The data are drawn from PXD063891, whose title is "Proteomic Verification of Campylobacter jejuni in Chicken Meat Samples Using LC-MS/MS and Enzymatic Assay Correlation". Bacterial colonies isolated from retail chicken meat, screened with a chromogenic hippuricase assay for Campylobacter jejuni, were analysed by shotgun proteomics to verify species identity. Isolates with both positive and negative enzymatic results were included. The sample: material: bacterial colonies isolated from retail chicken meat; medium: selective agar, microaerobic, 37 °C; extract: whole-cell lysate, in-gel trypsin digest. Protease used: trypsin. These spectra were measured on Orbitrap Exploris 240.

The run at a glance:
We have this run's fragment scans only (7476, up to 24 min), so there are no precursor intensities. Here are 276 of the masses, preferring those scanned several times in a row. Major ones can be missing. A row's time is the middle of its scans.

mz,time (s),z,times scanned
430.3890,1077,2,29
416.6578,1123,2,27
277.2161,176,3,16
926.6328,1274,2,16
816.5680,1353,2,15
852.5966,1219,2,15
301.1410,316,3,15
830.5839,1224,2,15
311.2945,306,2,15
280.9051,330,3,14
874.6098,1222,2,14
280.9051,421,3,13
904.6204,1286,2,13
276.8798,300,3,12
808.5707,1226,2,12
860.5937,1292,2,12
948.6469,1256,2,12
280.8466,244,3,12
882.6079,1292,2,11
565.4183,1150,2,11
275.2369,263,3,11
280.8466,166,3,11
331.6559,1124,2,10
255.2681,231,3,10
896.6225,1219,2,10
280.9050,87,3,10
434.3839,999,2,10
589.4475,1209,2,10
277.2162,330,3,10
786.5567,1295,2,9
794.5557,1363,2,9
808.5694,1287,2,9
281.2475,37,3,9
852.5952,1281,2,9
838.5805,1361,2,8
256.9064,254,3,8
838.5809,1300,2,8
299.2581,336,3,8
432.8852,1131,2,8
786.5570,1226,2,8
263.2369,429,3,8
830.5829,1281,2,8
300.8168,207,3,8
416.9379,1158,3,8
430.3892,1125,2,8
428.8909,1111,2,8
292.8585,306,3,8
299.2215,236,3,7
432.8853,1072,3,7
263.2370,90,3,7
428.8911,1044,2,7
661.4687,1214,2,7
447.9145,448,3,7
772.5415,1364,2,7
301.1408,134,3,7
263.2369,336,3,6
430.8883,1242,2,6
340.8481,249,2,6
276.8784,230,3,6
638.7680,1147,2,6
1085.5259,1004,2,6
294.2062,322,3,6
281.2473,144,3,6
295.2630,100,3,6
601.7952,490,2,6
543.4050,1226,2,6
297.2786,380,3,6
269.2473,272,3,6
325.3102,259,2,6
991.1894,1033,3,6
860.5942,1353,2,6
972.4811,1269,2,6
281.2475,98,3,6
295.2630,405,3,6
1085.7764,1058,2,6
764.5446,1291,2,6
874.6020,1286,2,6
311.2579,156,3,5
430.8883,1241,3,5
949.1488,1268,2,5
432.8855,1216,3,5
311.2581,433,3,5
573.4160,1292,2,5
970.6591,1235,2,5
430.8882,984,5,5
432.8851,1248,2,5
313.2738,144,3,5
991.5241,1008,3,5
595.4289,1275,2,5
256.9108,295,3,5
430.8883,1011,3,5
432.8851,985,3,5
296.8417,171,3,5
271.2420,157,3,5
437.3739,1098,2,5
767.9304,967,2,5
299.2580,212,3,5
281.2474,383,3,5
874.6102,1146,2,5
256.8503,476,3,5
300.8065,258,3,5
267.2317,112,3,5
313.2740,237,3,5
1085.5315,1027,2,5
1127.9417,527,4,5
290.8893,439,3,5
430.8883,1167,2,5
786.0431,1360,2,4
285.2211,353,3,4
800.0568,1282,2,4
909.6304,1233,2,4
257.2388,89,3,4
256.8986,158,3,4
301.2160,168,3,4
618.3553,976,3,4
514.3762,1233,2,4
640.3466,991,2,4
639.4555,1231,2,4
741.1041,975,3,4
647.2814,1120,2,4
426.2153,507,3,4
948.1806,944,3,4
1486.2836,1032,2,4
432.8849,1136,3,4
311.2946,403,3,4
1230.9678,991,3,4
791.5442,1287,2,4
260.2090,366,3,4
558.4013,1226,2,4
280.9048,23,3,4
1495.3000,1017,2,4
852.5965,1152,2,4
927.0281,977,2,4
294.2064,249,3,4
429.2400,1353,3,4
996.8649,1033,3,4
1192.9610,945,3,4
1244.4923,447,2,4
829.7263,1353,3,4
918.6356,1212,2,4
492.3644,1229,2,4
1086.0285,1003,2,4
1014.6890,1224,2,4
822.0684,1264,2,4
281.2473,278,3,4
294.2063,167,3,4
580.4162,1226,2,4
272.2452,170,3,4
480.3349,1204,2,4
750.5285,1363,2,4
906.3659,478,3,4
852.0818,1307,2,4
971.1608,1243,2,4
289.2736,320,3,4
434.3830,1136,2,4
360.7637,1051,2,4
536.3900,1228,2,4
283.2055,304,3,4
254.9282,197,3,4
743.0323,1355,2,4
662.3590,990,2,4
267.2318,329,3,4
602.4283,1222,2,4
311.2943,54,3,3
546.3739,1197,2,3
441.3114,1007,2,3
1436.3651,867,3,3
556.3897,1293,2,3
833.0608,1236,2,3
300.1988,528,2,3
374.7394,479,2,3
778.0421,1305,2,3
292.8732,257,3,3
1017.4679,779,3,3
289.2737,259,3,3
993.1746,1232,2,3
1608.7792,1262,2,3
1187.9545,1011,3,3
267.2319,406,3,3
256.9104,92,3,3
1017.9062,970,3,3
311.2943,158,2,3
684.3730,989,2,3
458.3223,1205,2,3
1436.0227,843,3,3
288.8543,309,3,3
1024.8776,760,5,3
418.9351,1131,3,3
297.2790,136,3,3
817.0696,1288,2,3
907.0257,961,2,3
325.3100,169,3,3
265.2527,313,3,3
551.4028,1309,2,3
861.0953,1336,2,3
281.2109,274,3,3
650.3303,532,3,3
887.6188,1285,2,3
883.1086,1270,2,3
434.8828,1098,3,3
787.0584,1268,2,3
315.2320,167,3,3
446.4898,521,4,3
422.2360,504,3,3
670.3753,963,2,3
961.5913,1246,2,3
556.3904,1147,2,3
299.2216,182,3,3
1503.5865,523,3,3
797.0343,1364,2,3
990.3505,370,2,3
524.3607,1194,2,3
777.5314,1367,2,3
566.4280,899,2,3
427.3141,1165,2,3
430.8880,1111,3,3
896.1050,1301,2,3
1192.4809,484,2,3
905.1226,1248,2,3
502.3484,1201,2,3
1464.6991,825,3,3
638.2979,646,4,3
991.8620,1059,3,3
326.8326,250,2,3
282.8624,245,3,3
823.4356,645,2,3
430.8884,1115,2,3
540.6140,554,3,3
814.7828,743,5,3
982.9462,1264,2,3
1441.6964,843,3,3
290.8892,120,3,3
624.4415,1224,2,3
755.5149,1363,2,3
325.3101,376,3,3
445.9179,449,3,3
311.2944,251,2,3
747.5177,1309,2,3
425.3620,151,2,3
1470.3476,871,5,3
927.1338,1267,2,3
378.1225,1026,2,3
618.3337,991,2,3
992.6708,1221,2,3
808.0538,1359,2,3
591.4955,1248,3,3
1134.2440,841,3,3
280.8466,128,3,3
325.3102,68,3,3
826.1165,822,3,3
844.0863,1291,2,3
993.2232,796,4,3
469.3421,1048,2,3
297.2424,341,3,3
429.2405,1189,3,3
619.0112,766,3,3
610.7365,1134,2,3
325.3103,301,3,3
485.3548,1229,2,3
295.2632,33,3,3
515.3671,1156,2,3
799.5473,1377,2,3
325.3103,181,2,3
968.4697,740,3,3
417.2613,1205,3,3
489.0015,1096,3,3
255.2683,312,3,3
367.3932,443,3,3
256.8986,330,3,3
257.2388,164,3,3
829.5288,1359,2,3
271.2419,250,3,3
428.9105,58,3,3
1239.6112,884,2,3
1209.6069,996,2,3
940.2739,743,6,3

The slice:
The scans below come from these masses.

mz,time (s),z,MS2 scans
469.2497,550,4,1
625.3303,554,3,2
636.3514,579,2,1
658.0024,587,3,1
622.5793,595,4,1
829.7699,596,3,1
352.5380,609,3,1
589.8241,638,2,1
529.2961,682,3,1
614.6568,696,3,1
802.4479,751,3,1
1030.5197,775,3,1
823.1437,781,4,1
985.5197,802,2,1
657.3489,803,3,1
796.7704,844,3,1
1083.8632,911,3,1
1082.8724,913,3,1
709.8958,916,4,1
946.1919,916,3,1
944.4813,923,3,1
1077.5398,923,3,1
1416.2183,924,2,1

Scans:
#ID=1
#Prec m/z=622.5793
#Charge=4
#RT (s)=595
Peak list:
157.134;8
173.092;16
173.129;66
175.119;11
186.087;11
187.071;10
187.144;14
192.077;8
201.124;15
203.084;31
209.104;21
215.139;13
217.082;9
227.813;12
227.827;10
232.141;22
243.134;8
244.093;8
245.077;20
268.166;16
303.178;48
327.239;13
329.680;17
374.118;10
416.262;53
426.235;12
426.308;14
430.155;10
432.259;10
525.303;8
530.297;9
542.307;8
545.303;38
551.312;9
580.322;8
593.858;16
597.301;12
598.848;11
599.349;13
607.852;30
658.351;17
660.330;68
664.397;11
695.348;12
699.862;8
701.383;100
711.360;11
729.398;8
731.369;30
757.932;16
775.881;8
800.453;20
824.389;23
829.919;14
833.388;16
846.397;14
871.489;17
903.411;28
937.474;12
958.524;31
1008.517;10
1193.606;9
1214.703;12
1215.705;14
Putative peptide: KVVVTKDETTIIEGAGDADEIAGR, 99%
Marked peaks: 175.119 y1, 186.087 internal GAG, 232.141 y2, 244.093 internal AGD, 303.178 y3, 327.239 b3, 416.262 y4, 426.308 b4, 542.307 b10-H2O²⁺, 545.303 y5, 551.312 b10²⁺, 598.848 b11-H2O²⁺, 599.349 b11-H2O²⁺+i, 607.852 b11²⁺, 660.330 y6, 664.397 b12²⁺, 731.369 y7, 846.397 y8, 903.411 y9, 1214.703 b11, 1215.705 b11+i
Probable co-eluting peptide: ATLSAVPTGDLAK/2 at m/z 622.35, with 173.092 b2, 701.383 y7, 800.453 y8, 871.489 y9, 958.524 y10

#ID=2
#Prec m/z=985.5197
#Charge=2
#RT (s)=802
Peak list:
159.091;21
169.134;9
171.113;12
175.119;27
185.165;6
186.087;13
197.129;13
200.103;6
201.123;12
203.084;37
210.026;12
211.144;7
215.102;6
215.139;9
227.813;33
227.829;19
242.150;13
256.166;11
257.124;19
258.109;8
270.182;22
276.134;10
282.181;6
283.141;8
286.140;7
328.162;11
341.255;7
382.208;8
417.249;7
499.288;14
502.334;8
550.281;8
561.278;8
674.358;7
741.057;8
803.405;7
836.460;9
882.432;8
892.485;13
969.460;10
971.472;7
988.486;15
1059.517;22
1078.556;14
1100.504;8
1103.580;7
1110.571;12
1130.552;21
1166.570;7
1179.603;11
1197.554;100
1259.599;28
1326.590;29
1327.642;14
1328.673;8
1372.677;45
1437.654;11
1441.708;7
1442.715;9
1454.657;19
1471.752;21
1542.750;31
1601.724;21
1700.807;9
Putative peptide: VSLQAVLEAANAEISGGNAR, 99%
Marked peaks: 175.119 y1, 257.124 internal AAN, 282.181 b3-H2O, 328.162 internal AANA, 499.288 b5, 561.278 y6, 674.358 y7, 803.405 y8, 892.485 y18²⁺, 971.472 y10-NH3, 988.486 y10, 1059.517 y11, 1130.552 y12, 1259.599 y13, 1372.677 y14, 1471.752 y15

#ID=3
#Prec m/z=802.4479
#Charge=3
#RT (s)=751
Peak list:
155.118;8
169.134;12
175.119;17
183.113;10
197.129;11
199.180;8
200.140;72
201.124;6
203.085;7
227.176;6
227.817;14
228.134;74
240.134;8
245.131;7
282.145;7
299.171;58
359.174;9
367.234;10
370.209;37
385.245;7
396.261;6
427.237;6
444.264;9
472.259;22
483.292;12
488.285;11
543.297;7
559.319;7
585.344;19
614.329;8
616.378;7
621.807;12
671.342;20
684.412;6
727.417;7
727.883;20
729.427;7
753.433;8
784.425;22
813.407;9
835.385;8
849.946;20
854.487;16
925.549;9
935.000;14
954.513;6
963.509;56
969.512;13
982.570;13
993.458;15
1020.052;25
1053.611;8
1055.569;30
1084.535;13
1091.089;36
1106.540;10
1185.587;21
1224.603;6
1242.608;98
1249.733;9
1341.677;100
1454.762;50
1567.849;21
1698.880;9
Putative peptide: QLISQGADIVMPVAGPVGLGAAAAAK, 90%
Marked peaks: 200.140 y2-H2O, 201.124 y2-NH3, 559.319 y7, 729.427 y9, 813.407 b8, 854.487 y19²⁺, 925.549 y11, 982.570 y12, 1053.611 y13, 1249.733 y15
Probable co-eluting peptide: NLAALGGLMLIVGTDDTHKAIER/3 at m/z 803.44, with 175.119 y1, 228.134 b2, 299.171 b3, 370.209 b4, 483.292 b5, 488.285 y4, 616.378 y5, 969.512 y8, 1084.535 y9, 1185.587 y10, 1242.608 y11, 1341.677 y12, 1454.762 y13, 1567.849 y14, 1698.880 y15

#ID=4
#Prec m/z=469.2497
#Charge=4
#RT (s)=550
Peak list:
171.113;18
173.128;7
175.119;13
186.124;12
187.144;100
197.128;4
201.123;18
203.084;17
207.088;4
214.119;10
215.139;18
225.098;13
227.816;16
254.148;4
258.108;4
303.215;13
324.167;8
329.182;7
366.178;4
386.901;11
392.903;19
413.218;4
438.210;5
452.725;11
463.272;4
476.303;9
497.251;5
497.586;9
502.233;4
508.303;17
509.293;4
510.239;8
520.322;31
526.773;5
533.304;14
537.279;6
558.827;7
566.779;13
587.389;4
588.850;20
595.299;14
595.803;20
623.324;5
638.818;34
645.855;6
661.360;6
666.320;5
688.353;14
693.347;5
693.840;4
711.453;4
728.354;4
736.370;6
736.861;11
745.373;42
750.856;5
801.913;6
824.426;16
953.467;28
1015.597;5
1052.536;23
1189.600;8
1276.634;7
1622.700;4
Putative peptide: GITINVSHVEYQTEKR, 99%
Marked peaks: 171.113 b2, 175.119 y1, 254.148 b3-H2O, 303.215 y2, 324.167 internal VSH, 329.182 internal TIN, 366.178 internal HVE, 438.210 internal NVSH, 497.251 y12³⁺, 526.773 y8²⁺, 533.304 y4, 595.299 y9²⁺, 595.803 y9²⁺+i, 638.818 y10²⁺, 661.360 y5, 688.353 y11²⁺, 736.370 y12-H2O²⁺, 736.861 y12-NH3²⁺, 745.373 y12²⁺, 801.913 y13²⁺, 824.426 y6, 953.467 y7, 1052.536 y8, 1189.600 y9, 1276.634 y10

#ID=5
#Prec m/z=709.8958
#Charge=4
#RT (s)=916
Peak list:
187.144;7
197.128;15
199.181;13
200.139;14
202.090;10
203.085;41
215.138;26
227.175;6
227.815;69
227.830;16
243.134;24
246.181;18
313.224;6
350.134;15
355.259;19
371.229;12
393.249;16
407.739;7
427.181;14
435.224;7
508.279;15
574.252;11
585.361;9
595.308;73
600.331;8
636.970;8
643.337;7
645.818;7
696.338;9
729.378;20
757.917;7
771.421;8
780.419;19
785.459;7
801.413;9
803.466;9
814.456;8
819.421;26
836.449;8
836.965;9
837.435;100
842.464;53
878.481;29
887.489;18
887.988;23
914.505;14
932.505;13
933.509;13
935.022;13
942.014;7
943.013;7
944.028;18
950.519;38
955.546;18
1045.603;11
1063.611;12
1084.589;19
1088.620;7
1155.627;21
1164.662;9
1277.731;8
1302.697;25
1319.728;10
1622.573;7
Putative peptide: AKLTADELIEAFKELTLIELSDFVK, 99%
Marked peaks: 187.144 internal LT-CO, 197.128 y3²⁺, 199.181 internal LI-CO, 200.139 b2, 215.138 internal LT, 227.175 internal LI, 243.134 internal EL, 246.181 y2, 313.224 b3, 350.134 internal SDF, 371.229 internal KEL, 393.249 y3, 508.279 y4, 595.308 y5, 600.331 b6, 643.337 b12-NH3²⁺, 729.378 b7, 771.421 b14-H2O²⁺, 780.419 b14²⁺, 819.421 y7-H2O, 836.965 b15²⁺, 837.435 y7, 842.464 b8, 878.481 b16-H2O²⁺, 887.489 b16²⁺, 887.988 b16²⁺+i, 932.505 y8-H2O, 933.509 y8-H2O+i, 935.022 b17-H2O²⁺, 944.028 b17²⁺, 950.519 y8, 955.546 b9, 1045.603 y9-H2O, 1063.611 y9, 1084.589 b10, 1155.627 b11, 1164.662 y10, 1277.731 y11, 1302.697 b12

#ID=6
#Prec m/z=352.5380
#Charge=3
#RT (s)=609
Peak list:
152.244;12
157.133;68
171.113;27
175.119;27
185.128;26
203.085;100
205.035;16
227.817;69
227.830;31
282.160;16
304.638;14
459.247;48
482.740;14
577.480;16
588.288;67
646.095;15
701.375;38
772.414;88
Putative peptide: LAVALEFHR, 99%
Marked peaks: 157.133 a2, 171.113 internal AV, 175.119 y1, 185.128 b2, 459.247 y3, 588.288 y4, 701.375 y5, 772.414 y6

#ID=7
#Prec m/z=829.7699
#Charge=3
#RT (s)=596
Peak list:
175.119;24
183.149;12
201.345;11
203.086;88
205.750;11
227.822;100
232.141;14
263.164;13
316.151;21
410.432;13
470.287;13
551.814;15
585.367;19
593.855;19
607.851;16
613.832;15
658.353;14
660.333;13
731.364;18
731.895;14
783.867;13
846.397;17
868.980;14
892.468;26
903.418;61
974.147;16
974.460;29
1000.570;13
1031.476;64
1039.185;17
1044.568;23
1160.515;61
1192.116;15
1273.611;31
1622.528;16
The same neutral mass as scan 1, at another charge and at about the same time. Shared peaks include scan 1's b11²⁺, y1, y2, y6, y7, y8 and y9.
Putative peptide: KVVVTKDETTIIEGAGDADEIAGR, 90%
Marked peaks: 175.119 y1, 232.141 y2, 607.851 b11²⁺, 660.333 y6, 731.364 y7, 846.397 y8, 903.418 y9, 974.460 y10, 1000.570 b9, 1031.476 y11, 1160.515 y12, 1273.611 y13

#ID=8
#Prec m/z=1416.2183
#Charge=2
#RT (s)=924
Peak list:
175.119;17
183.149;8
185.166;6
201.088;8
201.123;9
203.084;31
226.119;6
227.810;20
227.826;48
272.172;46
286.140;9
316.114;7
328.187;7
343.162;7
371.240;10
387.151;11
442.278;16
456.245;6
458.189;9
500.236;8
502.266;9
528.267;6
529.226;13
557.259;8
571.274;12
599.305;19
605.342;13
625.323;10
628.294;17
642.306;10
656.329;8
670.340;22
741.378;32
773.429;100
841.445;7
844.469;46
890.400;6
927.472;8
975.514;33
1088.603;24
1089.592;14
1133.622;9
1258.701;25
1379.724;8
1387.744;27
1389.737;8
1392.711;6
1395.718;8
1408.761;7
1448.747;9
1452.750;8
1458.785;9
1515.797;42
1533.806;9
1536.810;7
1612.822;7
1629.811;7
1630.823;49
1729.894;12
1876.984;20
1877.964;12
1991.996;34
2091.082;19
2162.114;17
Putative peptide: LVDAEAAAVDFVDGAEGLLMAPAYAVPR, 70% / IVDAEAAAVDFVDGAEGLLMAPAYAVPR, 30%
I/L variants: identical fragment masses.
Marked peaks for the first candidate: 175.119 y1, 185.166 a2, 201.088 internal AE, 203.084 internal MA, 272.172 y2, 286.140 internal VDA, 316.114 internal DAE, 328.187 b3, 343.162 internal AEAA, 371.240 y3, 387.151 internal DAEA, 442.278 y4, 502.266 internal PAYAV, 528.267 b5, 599.305 b6, 605.342 y5, 670.340 b7, 741.378 b8, 773.429 y7, 844.469 y8, 975.514 y9, 1088.603 y10, 1258.701 y12, 1387.744 y13, 1458.785 y14, 1515.797 y15, 1612.822 y16-H2O, 1630.823 y16, 1729.894 y17, 1876.984 y18, 1991.996 y19, 2091.082 y20, 2162.114 y21

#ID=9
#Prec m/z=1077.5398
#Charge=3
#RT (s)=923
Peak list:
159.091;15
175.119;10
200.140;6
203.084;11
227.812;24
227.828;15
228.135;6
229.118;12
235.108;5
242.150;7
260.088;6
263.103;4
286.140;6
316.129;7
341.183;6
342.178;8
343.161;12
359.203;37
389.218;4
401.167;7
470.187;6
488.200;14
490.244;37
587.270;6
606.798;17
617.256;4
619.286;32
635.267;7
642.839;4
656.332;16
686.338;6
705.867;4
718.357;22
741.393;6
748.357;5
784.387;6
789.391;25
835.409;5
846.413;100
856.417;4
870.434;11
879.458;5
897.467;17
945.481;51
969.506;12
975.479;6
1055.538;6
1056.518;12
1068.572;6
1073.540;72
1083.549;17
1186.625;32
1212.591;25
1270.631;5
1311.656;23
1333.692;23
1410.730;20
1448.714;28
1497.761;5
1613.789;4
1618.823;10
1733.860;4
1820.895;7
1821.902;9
Putative peptide: GGIDPEKSLWEVVSDGLDFIQVGAVEMPSR, 75% / GGIDPDKTLWEVVSDGLDFIQVGAVEMPSR, 10%
The evidence is split between these peptides.
Marked peaks for the first candidate: 159.091 imm(W), 175.119 y1, 200.140 a3, 228.135 b3, 229.118 internal ID, 235.108 internal DF-CO, 242.150 internal IQ, 260.088 internal SDG, 263.103 internal DF, 286.140 internal GID, 316.129 internal WE, 342.178 y3-NH3, 343.161 b4, 359.203 y3, 389.218 internal FIQ, 401.167 internal DGLD, 490.244 y4, 606.798 b11²⁺, 619.286 y5, 656.332 b12²⁺, 705.867 b13²⁺, 718.357 y6, 741.393 internal PEKSLW, 784.387 b8, 789.391 y7, 835.409 b16²⁺, 846.413 y8, 879.458 b9-H2O, 897.467 b9, 945.481 y9, 1055.538 y10-H2O, 1056.518 y10-NH3, 1073.540 y10, 1083.549 b10, 1186.625 y11, 1212.591 b11, 1311.656 b12, 1333.692 y12, 1410.730 b13, 1448.714 y13, 1497.761 b14, 1618.823 y15, 1733.860 y16, 1820.895 y17, 1821.902 y17+i

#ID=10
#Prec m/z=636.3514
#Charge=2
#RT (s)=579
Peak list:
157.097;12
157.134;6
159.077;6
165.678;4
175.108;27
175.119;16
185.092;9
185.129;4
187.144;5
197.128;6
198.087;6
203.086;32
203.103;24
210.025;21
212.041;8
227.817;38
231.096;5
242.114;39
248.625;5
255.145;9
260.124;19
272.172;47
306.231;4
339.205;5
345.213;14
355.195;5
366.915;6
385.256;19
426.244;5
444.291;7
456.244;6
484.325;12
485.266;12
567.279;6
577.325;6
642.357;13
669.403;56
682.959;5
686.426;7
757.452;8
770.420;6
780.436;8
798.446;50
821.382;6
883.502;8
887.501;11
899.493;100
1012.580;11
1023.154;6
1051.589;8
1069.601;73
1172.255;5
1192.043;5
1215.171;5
Putative peptide: TTGLTEGQVIPR, 99%
Marked peaks: 159.077 internal TG, 175.108 a2, 175.119 y1, 185.092 b2-H2O, 203.103 b2, 231.096 internal TE, 242.114 b3-H2O, 255.145 y2-NH3, 260.124 b3, 272.172 y2, 355.195 b4-H2O, 385.256 y3, 456.244 b5-H2O, 484.325 y4, 669.403 y6, 780.436 y7-H2O, 798.446 y7, 899.493 y8, 1012.580 y9, 1051.589 y10-H2O, 1069.601 y10

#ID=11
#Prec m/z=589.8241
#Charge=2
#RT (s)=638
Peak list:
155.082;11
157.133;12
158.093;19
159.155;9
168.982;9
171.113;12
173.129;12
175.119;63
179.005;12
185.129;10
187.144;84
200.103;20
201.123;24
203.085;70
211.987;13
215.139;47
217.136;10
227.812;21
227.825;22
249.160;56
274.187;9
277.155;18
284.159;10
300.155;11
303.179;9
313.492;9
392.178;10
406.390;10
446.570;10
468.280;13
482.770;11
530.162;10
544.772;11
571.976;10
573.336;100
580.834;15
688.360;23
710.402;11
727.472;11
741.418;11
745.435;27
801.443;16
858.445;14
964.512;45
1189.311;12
Putative peptide: TIYIDPSITR, 99%
Marked peaks: 158.093 y1-NH3, 173.129 internal SI-CO, 175.119 y1, 187.144 a2, 201.123 internal SI, 215.139 b2, 249.160 internal IY-CO, 277.155 internal IY, 573.336 y5, 688.360 y6, 801.443 y7, 964.512 y8

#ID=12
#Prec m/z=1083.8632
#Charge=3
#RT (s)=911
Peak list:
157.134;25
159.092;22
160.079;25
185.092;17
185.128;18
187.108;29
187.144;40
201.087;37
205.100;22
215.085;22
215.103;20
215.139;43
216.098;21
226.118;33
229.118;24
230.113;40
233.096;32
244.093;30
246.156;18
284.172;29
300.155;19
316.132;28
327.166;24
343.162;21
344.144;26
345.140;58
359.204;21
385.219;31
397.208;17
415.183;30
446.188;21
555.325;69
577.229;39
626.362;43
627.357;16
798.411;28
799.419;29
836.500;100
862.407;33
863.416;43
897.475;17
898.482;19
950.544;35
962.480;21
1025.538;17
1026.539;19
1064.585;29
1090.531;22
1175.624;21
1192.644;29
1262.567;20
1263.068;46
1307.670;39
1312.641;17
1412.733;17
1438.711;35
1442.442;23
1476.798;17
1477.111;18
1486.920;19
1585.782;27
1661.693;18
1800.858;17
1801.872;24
Putative peptide: GGIDPDKTLWEVVSDGLDFIQ(deam)VGAVEM(ox)PSR via the M+2 peak, 35% / LEGEGISYTEFSYM(ox)LLQANDYVELHRR, 10%
Marked peaks for the first candidate: 159.092 imm(W), 343.162 b4, 359.204 y3, 798.411 y8-CH4SO, 799.419 y8-CH4SO+i, 862.407 y8, 863.416 y8+i, 897.475 b9, 898.482 b9+i, 1090.531 y10

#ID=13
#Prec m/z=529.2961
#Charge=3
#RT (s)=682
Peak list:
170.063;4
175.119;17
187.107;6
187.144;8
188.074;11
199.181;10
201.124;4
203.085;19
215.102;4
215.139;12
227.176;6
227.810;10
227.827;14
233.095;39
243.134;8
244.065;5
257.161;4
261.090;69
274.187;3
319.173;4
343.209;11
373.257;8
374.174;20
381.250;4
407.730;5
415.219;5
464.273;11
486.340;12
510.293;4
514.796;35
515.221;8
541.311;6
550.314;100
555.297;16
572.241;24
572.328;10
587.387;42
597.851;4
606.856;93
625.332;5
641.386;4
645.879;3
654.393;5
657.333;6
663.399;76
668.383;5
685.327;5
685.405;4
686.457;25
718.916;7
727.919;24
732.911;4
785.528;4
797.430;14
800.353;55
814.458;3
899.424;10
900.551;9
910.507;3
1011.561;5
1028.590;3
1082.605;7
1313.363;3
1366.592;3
Putative peptide: MELLATIEIPRGSR, 99%
Marked peaks: 175.119 y1, 187.144 internal TI-CO, 199.181 internal LL-CO, 215.139 internal TI, 227.176 internal LL, 233.095 a2, 243.134 internal EL, 261.090 b2, 319.173 y3, 343.209 y6²⁺, 374.174 b3, 407.730 y7²⁺, 415.219 internal ATIE, 464.273 y8²⁺, 514.796 y9²⁺, 541.311 y10-H2O²⁺, 550.314 y10²⁺, 555.297 y5-NH3, 572.328 y5, 597.851 y11-H2O²⁺, 606.856 y11²⁺, 654.393 y12-H2O²⁺, 663.399 y12²⁺, 668.383 y6-NH3, 685.405 y6, 718.916 y13-H2O²⁺, 727.919 y13²⁺, 797.430 y7-NH3, 814.458 y7, 910.507 y8-NH3, 1011.561 y9-NH3, 1028.590 y9, 1082.605 y10-NH3

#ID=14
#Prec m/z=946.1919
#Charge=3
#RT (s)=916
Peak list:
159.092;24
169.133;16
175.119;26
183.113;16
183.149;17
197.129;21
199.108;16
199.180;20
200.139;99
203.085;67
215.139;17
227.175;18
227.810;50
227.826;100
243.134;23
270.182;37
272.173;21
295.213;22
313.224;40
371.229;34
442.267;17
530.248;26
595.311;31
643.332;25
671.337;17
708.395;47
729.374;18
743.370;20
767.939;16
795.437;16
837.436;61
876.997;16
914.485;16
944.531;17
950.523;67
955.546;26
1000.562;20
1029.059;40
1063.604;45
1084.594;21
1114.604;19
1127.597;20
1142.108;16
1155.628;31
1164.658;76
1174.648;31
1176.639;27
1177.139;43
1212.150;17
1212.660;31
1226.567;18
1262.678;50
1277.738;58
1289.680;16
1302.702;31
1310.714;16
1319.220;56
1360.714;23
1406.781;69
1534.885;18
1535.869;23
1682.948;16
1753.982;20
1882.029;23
The same neutral mass as scan 5, in a different charge state and at about the same time. Recurring here: that scan's b12, y3²⁺, y5, y7, y8, y9, y10 and y11.
Putative peptide: AKLTADELIEAFKELTLIELSDFVK, 99%
Marked peaks: 183.113 b2-NH3, 197.129 y3²⁺, 199.180 internal LI-CO, 200.139 b2, 215.139 internal LT, 227.175 internal LI, 243.134 internal EL, 295.213 b3-H2O, 313.224 b3, 371.229 internal KEL, 595.311 y5, 643.332 b12-NH3²⁺, 708.395 y6, 729.374 b7, 767.939 y13²⁺, 837.436 y7, 876.997 y15²⁺, 950.523 y8, 955.546 b9, 1000.562 b18²⁺, 1063.604 y9, 1084.594 b10, 1155.628 b11, 1164.658 y10, 1176.639 y20²⁺, 1177.139 y20²⁺+i, 1212.150 y21²⁺, 1212.660 y21²⁺+i, 1262.678 y22²⁺, 1277.738 y11, 1302.702 b12, 1310.714 y23-NH3²⁺, 1319.220 y23²⁺, 1406.781 y12, 1534.885 y13, 1882.029 y16

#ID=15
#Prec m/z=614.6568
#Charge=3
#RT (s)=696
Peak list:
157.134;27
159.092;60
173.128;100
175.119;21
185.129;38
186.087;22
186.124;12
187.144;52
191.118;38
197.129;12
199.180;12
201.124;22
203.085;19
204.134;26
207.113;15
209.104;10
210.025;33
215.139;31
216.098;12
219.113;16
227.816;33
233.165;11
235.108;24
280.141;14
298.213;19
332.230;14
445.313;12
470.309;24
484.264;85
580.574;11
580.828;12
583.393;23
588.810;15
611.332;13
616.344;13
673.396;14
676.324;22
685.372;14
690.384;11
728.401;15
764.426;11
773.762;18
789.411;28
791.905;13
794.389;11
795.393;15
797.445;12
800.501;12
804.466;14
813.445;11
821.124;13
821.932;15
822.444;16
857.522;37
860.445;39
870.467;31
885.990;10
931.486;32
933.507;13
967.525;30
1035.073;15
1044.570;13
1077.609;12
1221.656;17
Putative peptide: SIWSFGSGYGGNALLGKK, 85%
Marked peaks: 159.092 imm(W), 173.128 a2, 201.124 b2, 298.213 internal ALL, 332.230 y3, 445.313 y4, 611.332 y13²⁺, 800.501 y8, 857.522 y9, 1077.609 y11, 1221.656 y13

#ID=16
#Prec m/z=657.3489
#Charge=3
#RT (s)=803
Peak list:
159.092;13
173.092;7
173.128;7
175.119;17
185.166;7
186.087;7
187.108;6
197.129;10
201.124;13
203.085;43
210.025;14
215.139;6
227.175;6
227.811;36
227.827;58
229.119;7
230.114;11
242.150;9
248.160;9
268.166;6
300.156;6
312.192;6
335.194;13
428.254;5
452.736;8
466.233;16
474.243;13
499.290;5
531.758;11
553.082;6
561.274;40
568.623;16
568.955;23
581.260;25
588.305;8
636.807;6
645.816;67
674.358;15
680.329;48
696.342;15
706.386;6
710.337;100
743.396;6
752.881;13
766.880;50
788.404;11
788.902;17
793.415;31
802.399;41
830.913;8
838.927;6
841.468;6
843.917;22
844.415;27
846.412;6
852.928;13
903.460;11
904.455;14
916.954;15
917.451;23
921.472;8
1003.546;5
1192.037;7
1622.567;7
The same neutral mass as scan 2, in a different charge state and at about the same time. Shared peaks include scan 2's b5, y1, y6 and y7.
Putative peptide: VSLQAVLEAANAEISGGNAR, 90%
Marked peaks: 175.119 y1, 187.108 b2, 428.254 b4, 474.243 y5, 499.290 b5, 561.274 y6, 674.358 y7

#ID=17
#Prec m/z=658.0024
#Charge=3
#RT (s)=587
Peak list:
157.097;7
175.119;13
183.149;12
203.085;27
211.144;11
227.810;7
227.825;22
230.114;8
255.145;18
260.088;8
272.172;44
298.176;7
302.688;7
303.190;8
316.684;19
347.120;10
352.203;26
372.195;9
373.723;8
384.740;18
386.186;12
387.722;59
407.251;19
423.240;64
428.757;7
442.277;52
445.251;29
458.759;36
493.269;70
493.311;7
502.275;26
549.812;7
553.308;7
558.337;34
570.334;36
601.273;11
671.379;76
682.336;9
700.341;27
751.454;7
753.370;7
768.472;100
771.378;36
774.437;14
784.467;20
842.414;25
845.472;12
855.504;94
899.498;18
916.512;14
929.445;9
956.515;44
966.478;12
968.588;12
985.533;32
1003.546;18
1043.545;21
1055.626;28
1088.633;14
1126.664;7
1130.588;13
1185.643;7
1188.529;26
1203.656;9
Putative peptide: TFHTGGVAASSGDITQGLPR, 99%
Marked peaks: 175.119 y1, 230.114 internal AAS, 255.145 y2-NH3, 260.088 internal SGD, 272.172 y2, 347.120 internal SSGD, 386.186 b3, 442.277 y4, 553.308 y5-NH3, 570.334 y5, 601.273 b6, 671.379 y6, 682.336 b7-H2O, 700.341 b7, 753.370 b8-H2O, 771.378 b8, 784.467 y7, 842.414 b9, 899.498 y8, 929.445 b10, 956.515 y9, 1043.545 y10, 1130.588 y11, 1188.529 b13

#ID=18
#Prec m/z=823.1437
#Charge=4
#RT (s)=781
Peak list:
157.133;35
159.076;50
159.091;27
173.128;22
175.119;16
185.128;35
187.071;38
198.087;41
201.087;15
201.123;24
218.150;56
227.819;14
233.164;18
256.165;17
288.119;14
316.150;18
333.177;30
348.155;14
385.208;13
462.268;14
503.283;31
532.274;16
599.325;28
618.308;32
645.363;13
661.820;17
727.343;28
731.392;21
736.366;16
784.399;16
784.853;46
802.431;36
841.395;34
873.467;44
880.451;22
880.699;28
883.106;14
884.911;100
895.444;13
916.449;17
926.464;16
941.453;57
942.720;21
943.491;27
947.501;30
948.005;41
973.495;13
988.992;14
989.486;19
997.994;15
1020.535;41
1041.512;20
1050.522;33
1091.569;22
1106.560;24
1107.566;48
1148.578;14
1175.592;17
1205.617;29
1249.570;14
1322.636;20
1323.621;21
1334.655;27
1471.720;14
Putative peptide: ALAEFLFGDEDSLISLDMSEYSEKHTVSR, 99%
Marked peaks: 157.133 a2, 175.119 y1, 185.128 b2, 256.165 b3, 316.150 internal DSL, 348.155 internal AEF, 385.208 b4, 462.268 y4, 532.274 b5, 599.325 y5, 618.308 y10²⁺, 645.363 b6, 661.820 y11²⁺, 727.343 y12²⁺, 784.853 y13²⁺, 841.395 y14²⁺, 884.911 y15²⁺, 926.464 y8-NH3, 941.453 y16²⁺, 943.491 y8, 988.992 y17-H2O²⁺, 989.486 y17-NH3²⁺, 997.994 y17²⁺, 1041.512 y18²⁺, 1106.560 y9, 1249.570 y22²⁺, 1322.636 y11

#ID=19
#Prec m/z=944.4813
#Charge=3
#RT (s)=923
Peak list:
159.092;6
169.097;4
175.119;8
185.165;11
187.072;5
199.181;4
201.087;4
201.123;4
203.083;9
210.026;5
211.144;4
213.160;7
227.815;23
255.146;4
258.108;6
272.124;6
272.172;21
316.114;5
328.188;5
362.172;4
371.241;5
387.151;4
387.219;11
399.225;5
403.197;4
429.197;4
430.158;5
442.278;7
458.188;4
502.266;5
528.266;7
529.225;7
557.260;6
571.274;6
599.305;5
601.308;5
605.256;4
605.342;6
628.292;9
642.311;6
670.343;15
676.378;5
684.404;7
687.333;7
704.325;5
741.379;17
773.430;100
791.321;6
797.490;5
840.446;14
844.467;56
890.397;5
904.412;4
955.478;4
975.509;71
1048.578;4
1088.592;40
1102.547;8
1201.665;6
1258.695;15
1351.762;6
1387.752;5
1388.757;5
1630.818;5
Putative peptide: LVDAEAAAVDFVDGAEGLLMAPAYAVPR, 70% / IVDAEAAAVDFVDGAEGLLMAPAYAVPR, 30%
I/L variants: identical fragment masses.
Marked peaks for the first candidate: 169.097 internal AP, 175.119 y1, 185.165 a2, 187.072 internal DA, 201.087 internal AE, 203.083 internal MA, 213.160 b2, 255.146 y2-NH3, 258.108 internal GAE, 272.124 internal AEA, 272.172 y2, 316.114 internal DAE, 328.188 b3, 362.172 internal VDF, 371.241 y3, 387.151 internal DAEA, 387.219 y7²⁺, 399.225 b4, 403.197 internal APAY, 442.278 y4, 502.266 internal PAYAV, 528.266 b5, 599.305 b6, 605.342 y5, 670.343 b7, 676.378 y6, 741.379 b8, 773.430 y7, 840.446 b9, 844.467 y8, 955.478 b10, 975.509 y9, 1088.592 y10, 1102.547 b11, 1201.665 y11, 1258.695 y12, 1387.752 y13, 1388.757 y13+i, 1630.818 y16

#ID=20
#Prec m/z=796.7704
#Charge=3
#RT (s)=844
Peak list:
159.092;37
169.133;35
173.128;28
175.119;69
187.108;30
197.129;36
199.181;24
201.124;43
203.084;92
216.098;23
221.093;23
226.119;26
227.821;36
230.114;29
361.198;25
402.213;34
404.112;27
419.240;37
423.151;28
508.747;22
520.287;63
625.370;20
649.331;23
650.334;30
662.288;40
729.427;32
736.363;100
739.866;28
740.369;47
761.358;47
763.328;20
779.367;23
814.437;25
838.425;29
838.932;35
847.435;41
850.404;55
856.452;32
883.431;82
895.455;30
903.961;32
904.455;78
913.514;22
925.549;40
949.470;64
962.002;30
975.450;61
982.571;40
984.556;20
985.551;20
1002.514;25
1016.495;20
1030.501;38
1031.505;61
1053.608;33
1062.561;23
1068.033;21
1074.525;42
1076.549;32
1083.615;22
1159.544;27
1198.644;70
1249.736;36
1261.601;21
Compared with scan 3, this peptide measures about 17.03 Da lighter. The peaks in common include that scan's y9, y11, y12, y13 and y15.
Putative peptide: (pyro)-QLISQGADIVMPVAGPVGLGAAAAAK, 60%
Marked peaks: 197.129 a2, 201.124 y2-NH3, 625.370 y15²⁺, 729.427 y9, 779.367 b8-NH3, 925.549 y11, 982.571 y12, 1053.608 y13, 1249.736 y15

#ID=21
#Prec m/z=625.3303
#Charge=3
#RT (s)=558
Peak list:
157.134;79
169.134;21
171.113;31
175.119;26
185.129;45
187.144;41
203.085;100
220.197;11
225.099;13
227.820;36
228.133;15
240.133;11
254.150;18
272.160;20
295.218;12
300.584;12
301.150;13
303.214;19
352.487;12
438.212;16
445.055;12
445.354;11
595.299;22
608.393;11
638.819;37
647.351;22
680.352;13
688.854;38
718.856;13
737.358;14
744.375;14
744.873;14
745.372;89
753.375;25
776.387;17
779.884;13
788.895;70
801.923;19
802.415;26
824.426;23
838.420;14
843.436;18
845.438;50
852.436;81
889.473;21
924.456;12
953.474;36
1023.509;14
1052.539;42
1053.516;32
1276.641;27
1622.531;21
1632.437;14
The same neutral mass as scan 4, in a different charge state and at about the same time. The peaks in common include that scan's y6, y7, y8, y9²⁺, y10, y10²⁺, y12²⁺ and y13²⁺.
Putative peptide: GITINVSHVEYQTEKR, 99%
Marked peaks: 171.113 b2, 175.119 y1, 254.150 b3-H2O, 272.160 b3, 301.150 internal NVS, 303.214 y2, 438.212 internal NVSH, 595.299 y9²⁺, 638.819 y10²⁺, 745.372 y12²⁺, 801.923 y13²⁺, 824.426 y6, 843.436 y14-H2O²⁺, 852.436 y14²⁺, 953.474 y7, 1052.539 y8, 1276.641 y10

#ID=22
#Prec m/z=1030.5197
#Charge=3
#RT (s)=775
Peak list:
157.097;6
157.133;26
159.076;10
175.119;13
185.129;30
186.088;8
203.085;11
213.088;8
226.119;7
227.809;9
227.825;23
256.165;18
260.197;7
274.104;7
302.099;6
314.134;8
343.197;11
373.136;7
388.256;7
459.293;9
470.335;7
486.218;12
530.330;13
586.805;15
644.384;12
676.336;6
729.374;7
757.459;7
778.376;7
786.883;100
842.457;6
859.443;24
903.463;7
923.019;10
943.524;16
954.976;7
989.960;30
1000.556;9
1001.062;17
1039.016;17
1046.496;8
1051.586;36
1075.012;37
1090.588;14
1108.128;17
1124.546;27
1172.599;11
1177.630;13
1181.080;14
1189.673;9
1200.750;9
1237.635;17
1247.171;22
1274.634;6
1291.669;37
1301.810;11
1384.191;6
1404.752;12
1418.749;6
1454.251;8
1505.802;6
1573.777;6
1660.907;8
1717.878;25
Putative peptide: unassigned

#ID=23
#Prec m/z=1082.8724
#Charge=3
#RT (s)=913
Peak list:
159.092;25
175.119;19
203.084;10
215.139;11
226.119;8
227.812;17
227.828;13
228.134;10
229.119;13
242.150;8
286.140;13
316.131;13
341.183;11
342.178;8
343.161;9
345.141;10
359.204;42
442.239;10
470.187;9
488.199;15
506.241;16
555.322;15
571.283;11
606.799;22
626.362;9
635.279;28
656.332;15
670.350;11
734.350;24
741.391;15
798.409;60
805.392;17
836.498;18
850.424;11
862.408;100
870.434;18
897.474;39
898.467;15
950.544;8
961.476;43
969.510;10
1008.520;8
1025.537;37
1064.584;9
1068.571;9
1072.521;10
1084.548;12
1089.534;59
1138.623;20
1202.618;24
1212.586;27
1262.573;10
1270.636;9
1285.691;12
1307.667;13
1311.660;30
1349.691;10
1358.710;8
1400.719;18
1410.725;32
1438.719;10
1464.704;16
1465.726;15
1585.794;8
Putative peptide: GGIDPEKSLWEVVSDGLDFIQVGAVEM(ox)PSR, 80% / GGIDPDKTLWEVVSDGLDFIQVGAVEM(ox)PSR, 10%
The evidence is split between these peptides.
Marked peaks for the first candidate: 159.092 imm(W), 175.119 y1, 228.134 b3, 229.119 internal ID, 242.150 internal IQ, 286.140 internal GID, 316.131 internal WE, 342.178 y3-NH3, 343.161 b4, 359.204 y3, 442.239 y4-CH4SO, 506.241 y4, 571.283 y5-CH4SO, 606.799 b11²⁺, 635.279 y5, 656.332 b12²⁺, 670.350 y6-CH4SO, 734.350 y6, 741.391 y7-CH4SO, 798.409 y8-CH4SO, 805.392 y7, 862.408 y8, 897.474 b9, 961.476 y9, 1025.537 y10-CH4SO, 1089.534 y10, 1138.623 y11-CH4SO, 1202.618 y11, 1212.586 b11, 1285.691 y12-CH4SO, 1311.660 b12, 1349.691 y12, 1400.719 y13-CH4SO, 1410.725 b13, 1464.704 y13

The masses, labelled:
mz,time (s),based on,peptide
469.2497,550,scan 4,GITINVSHVEYQTEKR
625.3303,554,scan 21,GITINVSHVEYQTEKR
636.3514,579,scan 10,TTGLTEGQVIPR
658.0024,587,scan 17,TFHTGGVAASSGDITQGLPR
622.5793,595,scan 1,KVVVTKDETTIIEGAGDADEIAGR
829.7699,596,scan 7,KVVVTKDETTIIEGAGDADEIAGR
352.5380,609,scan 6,LAVALEFHR
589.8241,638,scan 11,TIYIDPSITR
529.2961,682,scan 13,MELLATIEIPRGSR
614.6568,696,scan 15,SIWSFGSGYGGNALLGKK
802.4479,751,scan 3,QLISQGADIVMPVAGPVGLGAAAAAK
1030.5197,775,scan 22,unknown
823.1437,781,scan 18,ALAEFLFGDEDSLISLDMSEYSEKHTVSR
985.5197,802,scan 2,VSLQAVLEAANAEISGGNAR
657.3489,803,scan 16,VSLQAVLEAANAEISGGNAR
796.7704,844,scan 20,(pyro)-QLISQGADIVMPVAGPVGLGAAAAAK (uncertain)
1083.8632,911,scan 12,GGIDPDKTLWEVVSDGLDFIQ(deam)VGAVEM(ox)PSR via the M+2 peak (only a guess)
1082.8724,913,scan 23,GGIDPEKSLWEVVSDGLDFIQVGAVEM(ox)PSR (uncertain)
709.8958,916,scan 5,AKLTADELIEAFKELTLIELSDFVK
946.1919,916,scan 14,AKLTADELIEAFKELTLIELSDFVK
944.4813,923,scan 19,LVDAEAAAVDFVDGAEGLLMAPAYAVPR (I or L uncertain)
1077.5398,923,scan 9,GGIDPEKSLWEVVSDGLDFIQVGAVEMPSR (uncertain)
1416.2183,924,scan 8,LVDAEAAAVDFVDGAEGLLMAPAYAVPR (I or L uncertain)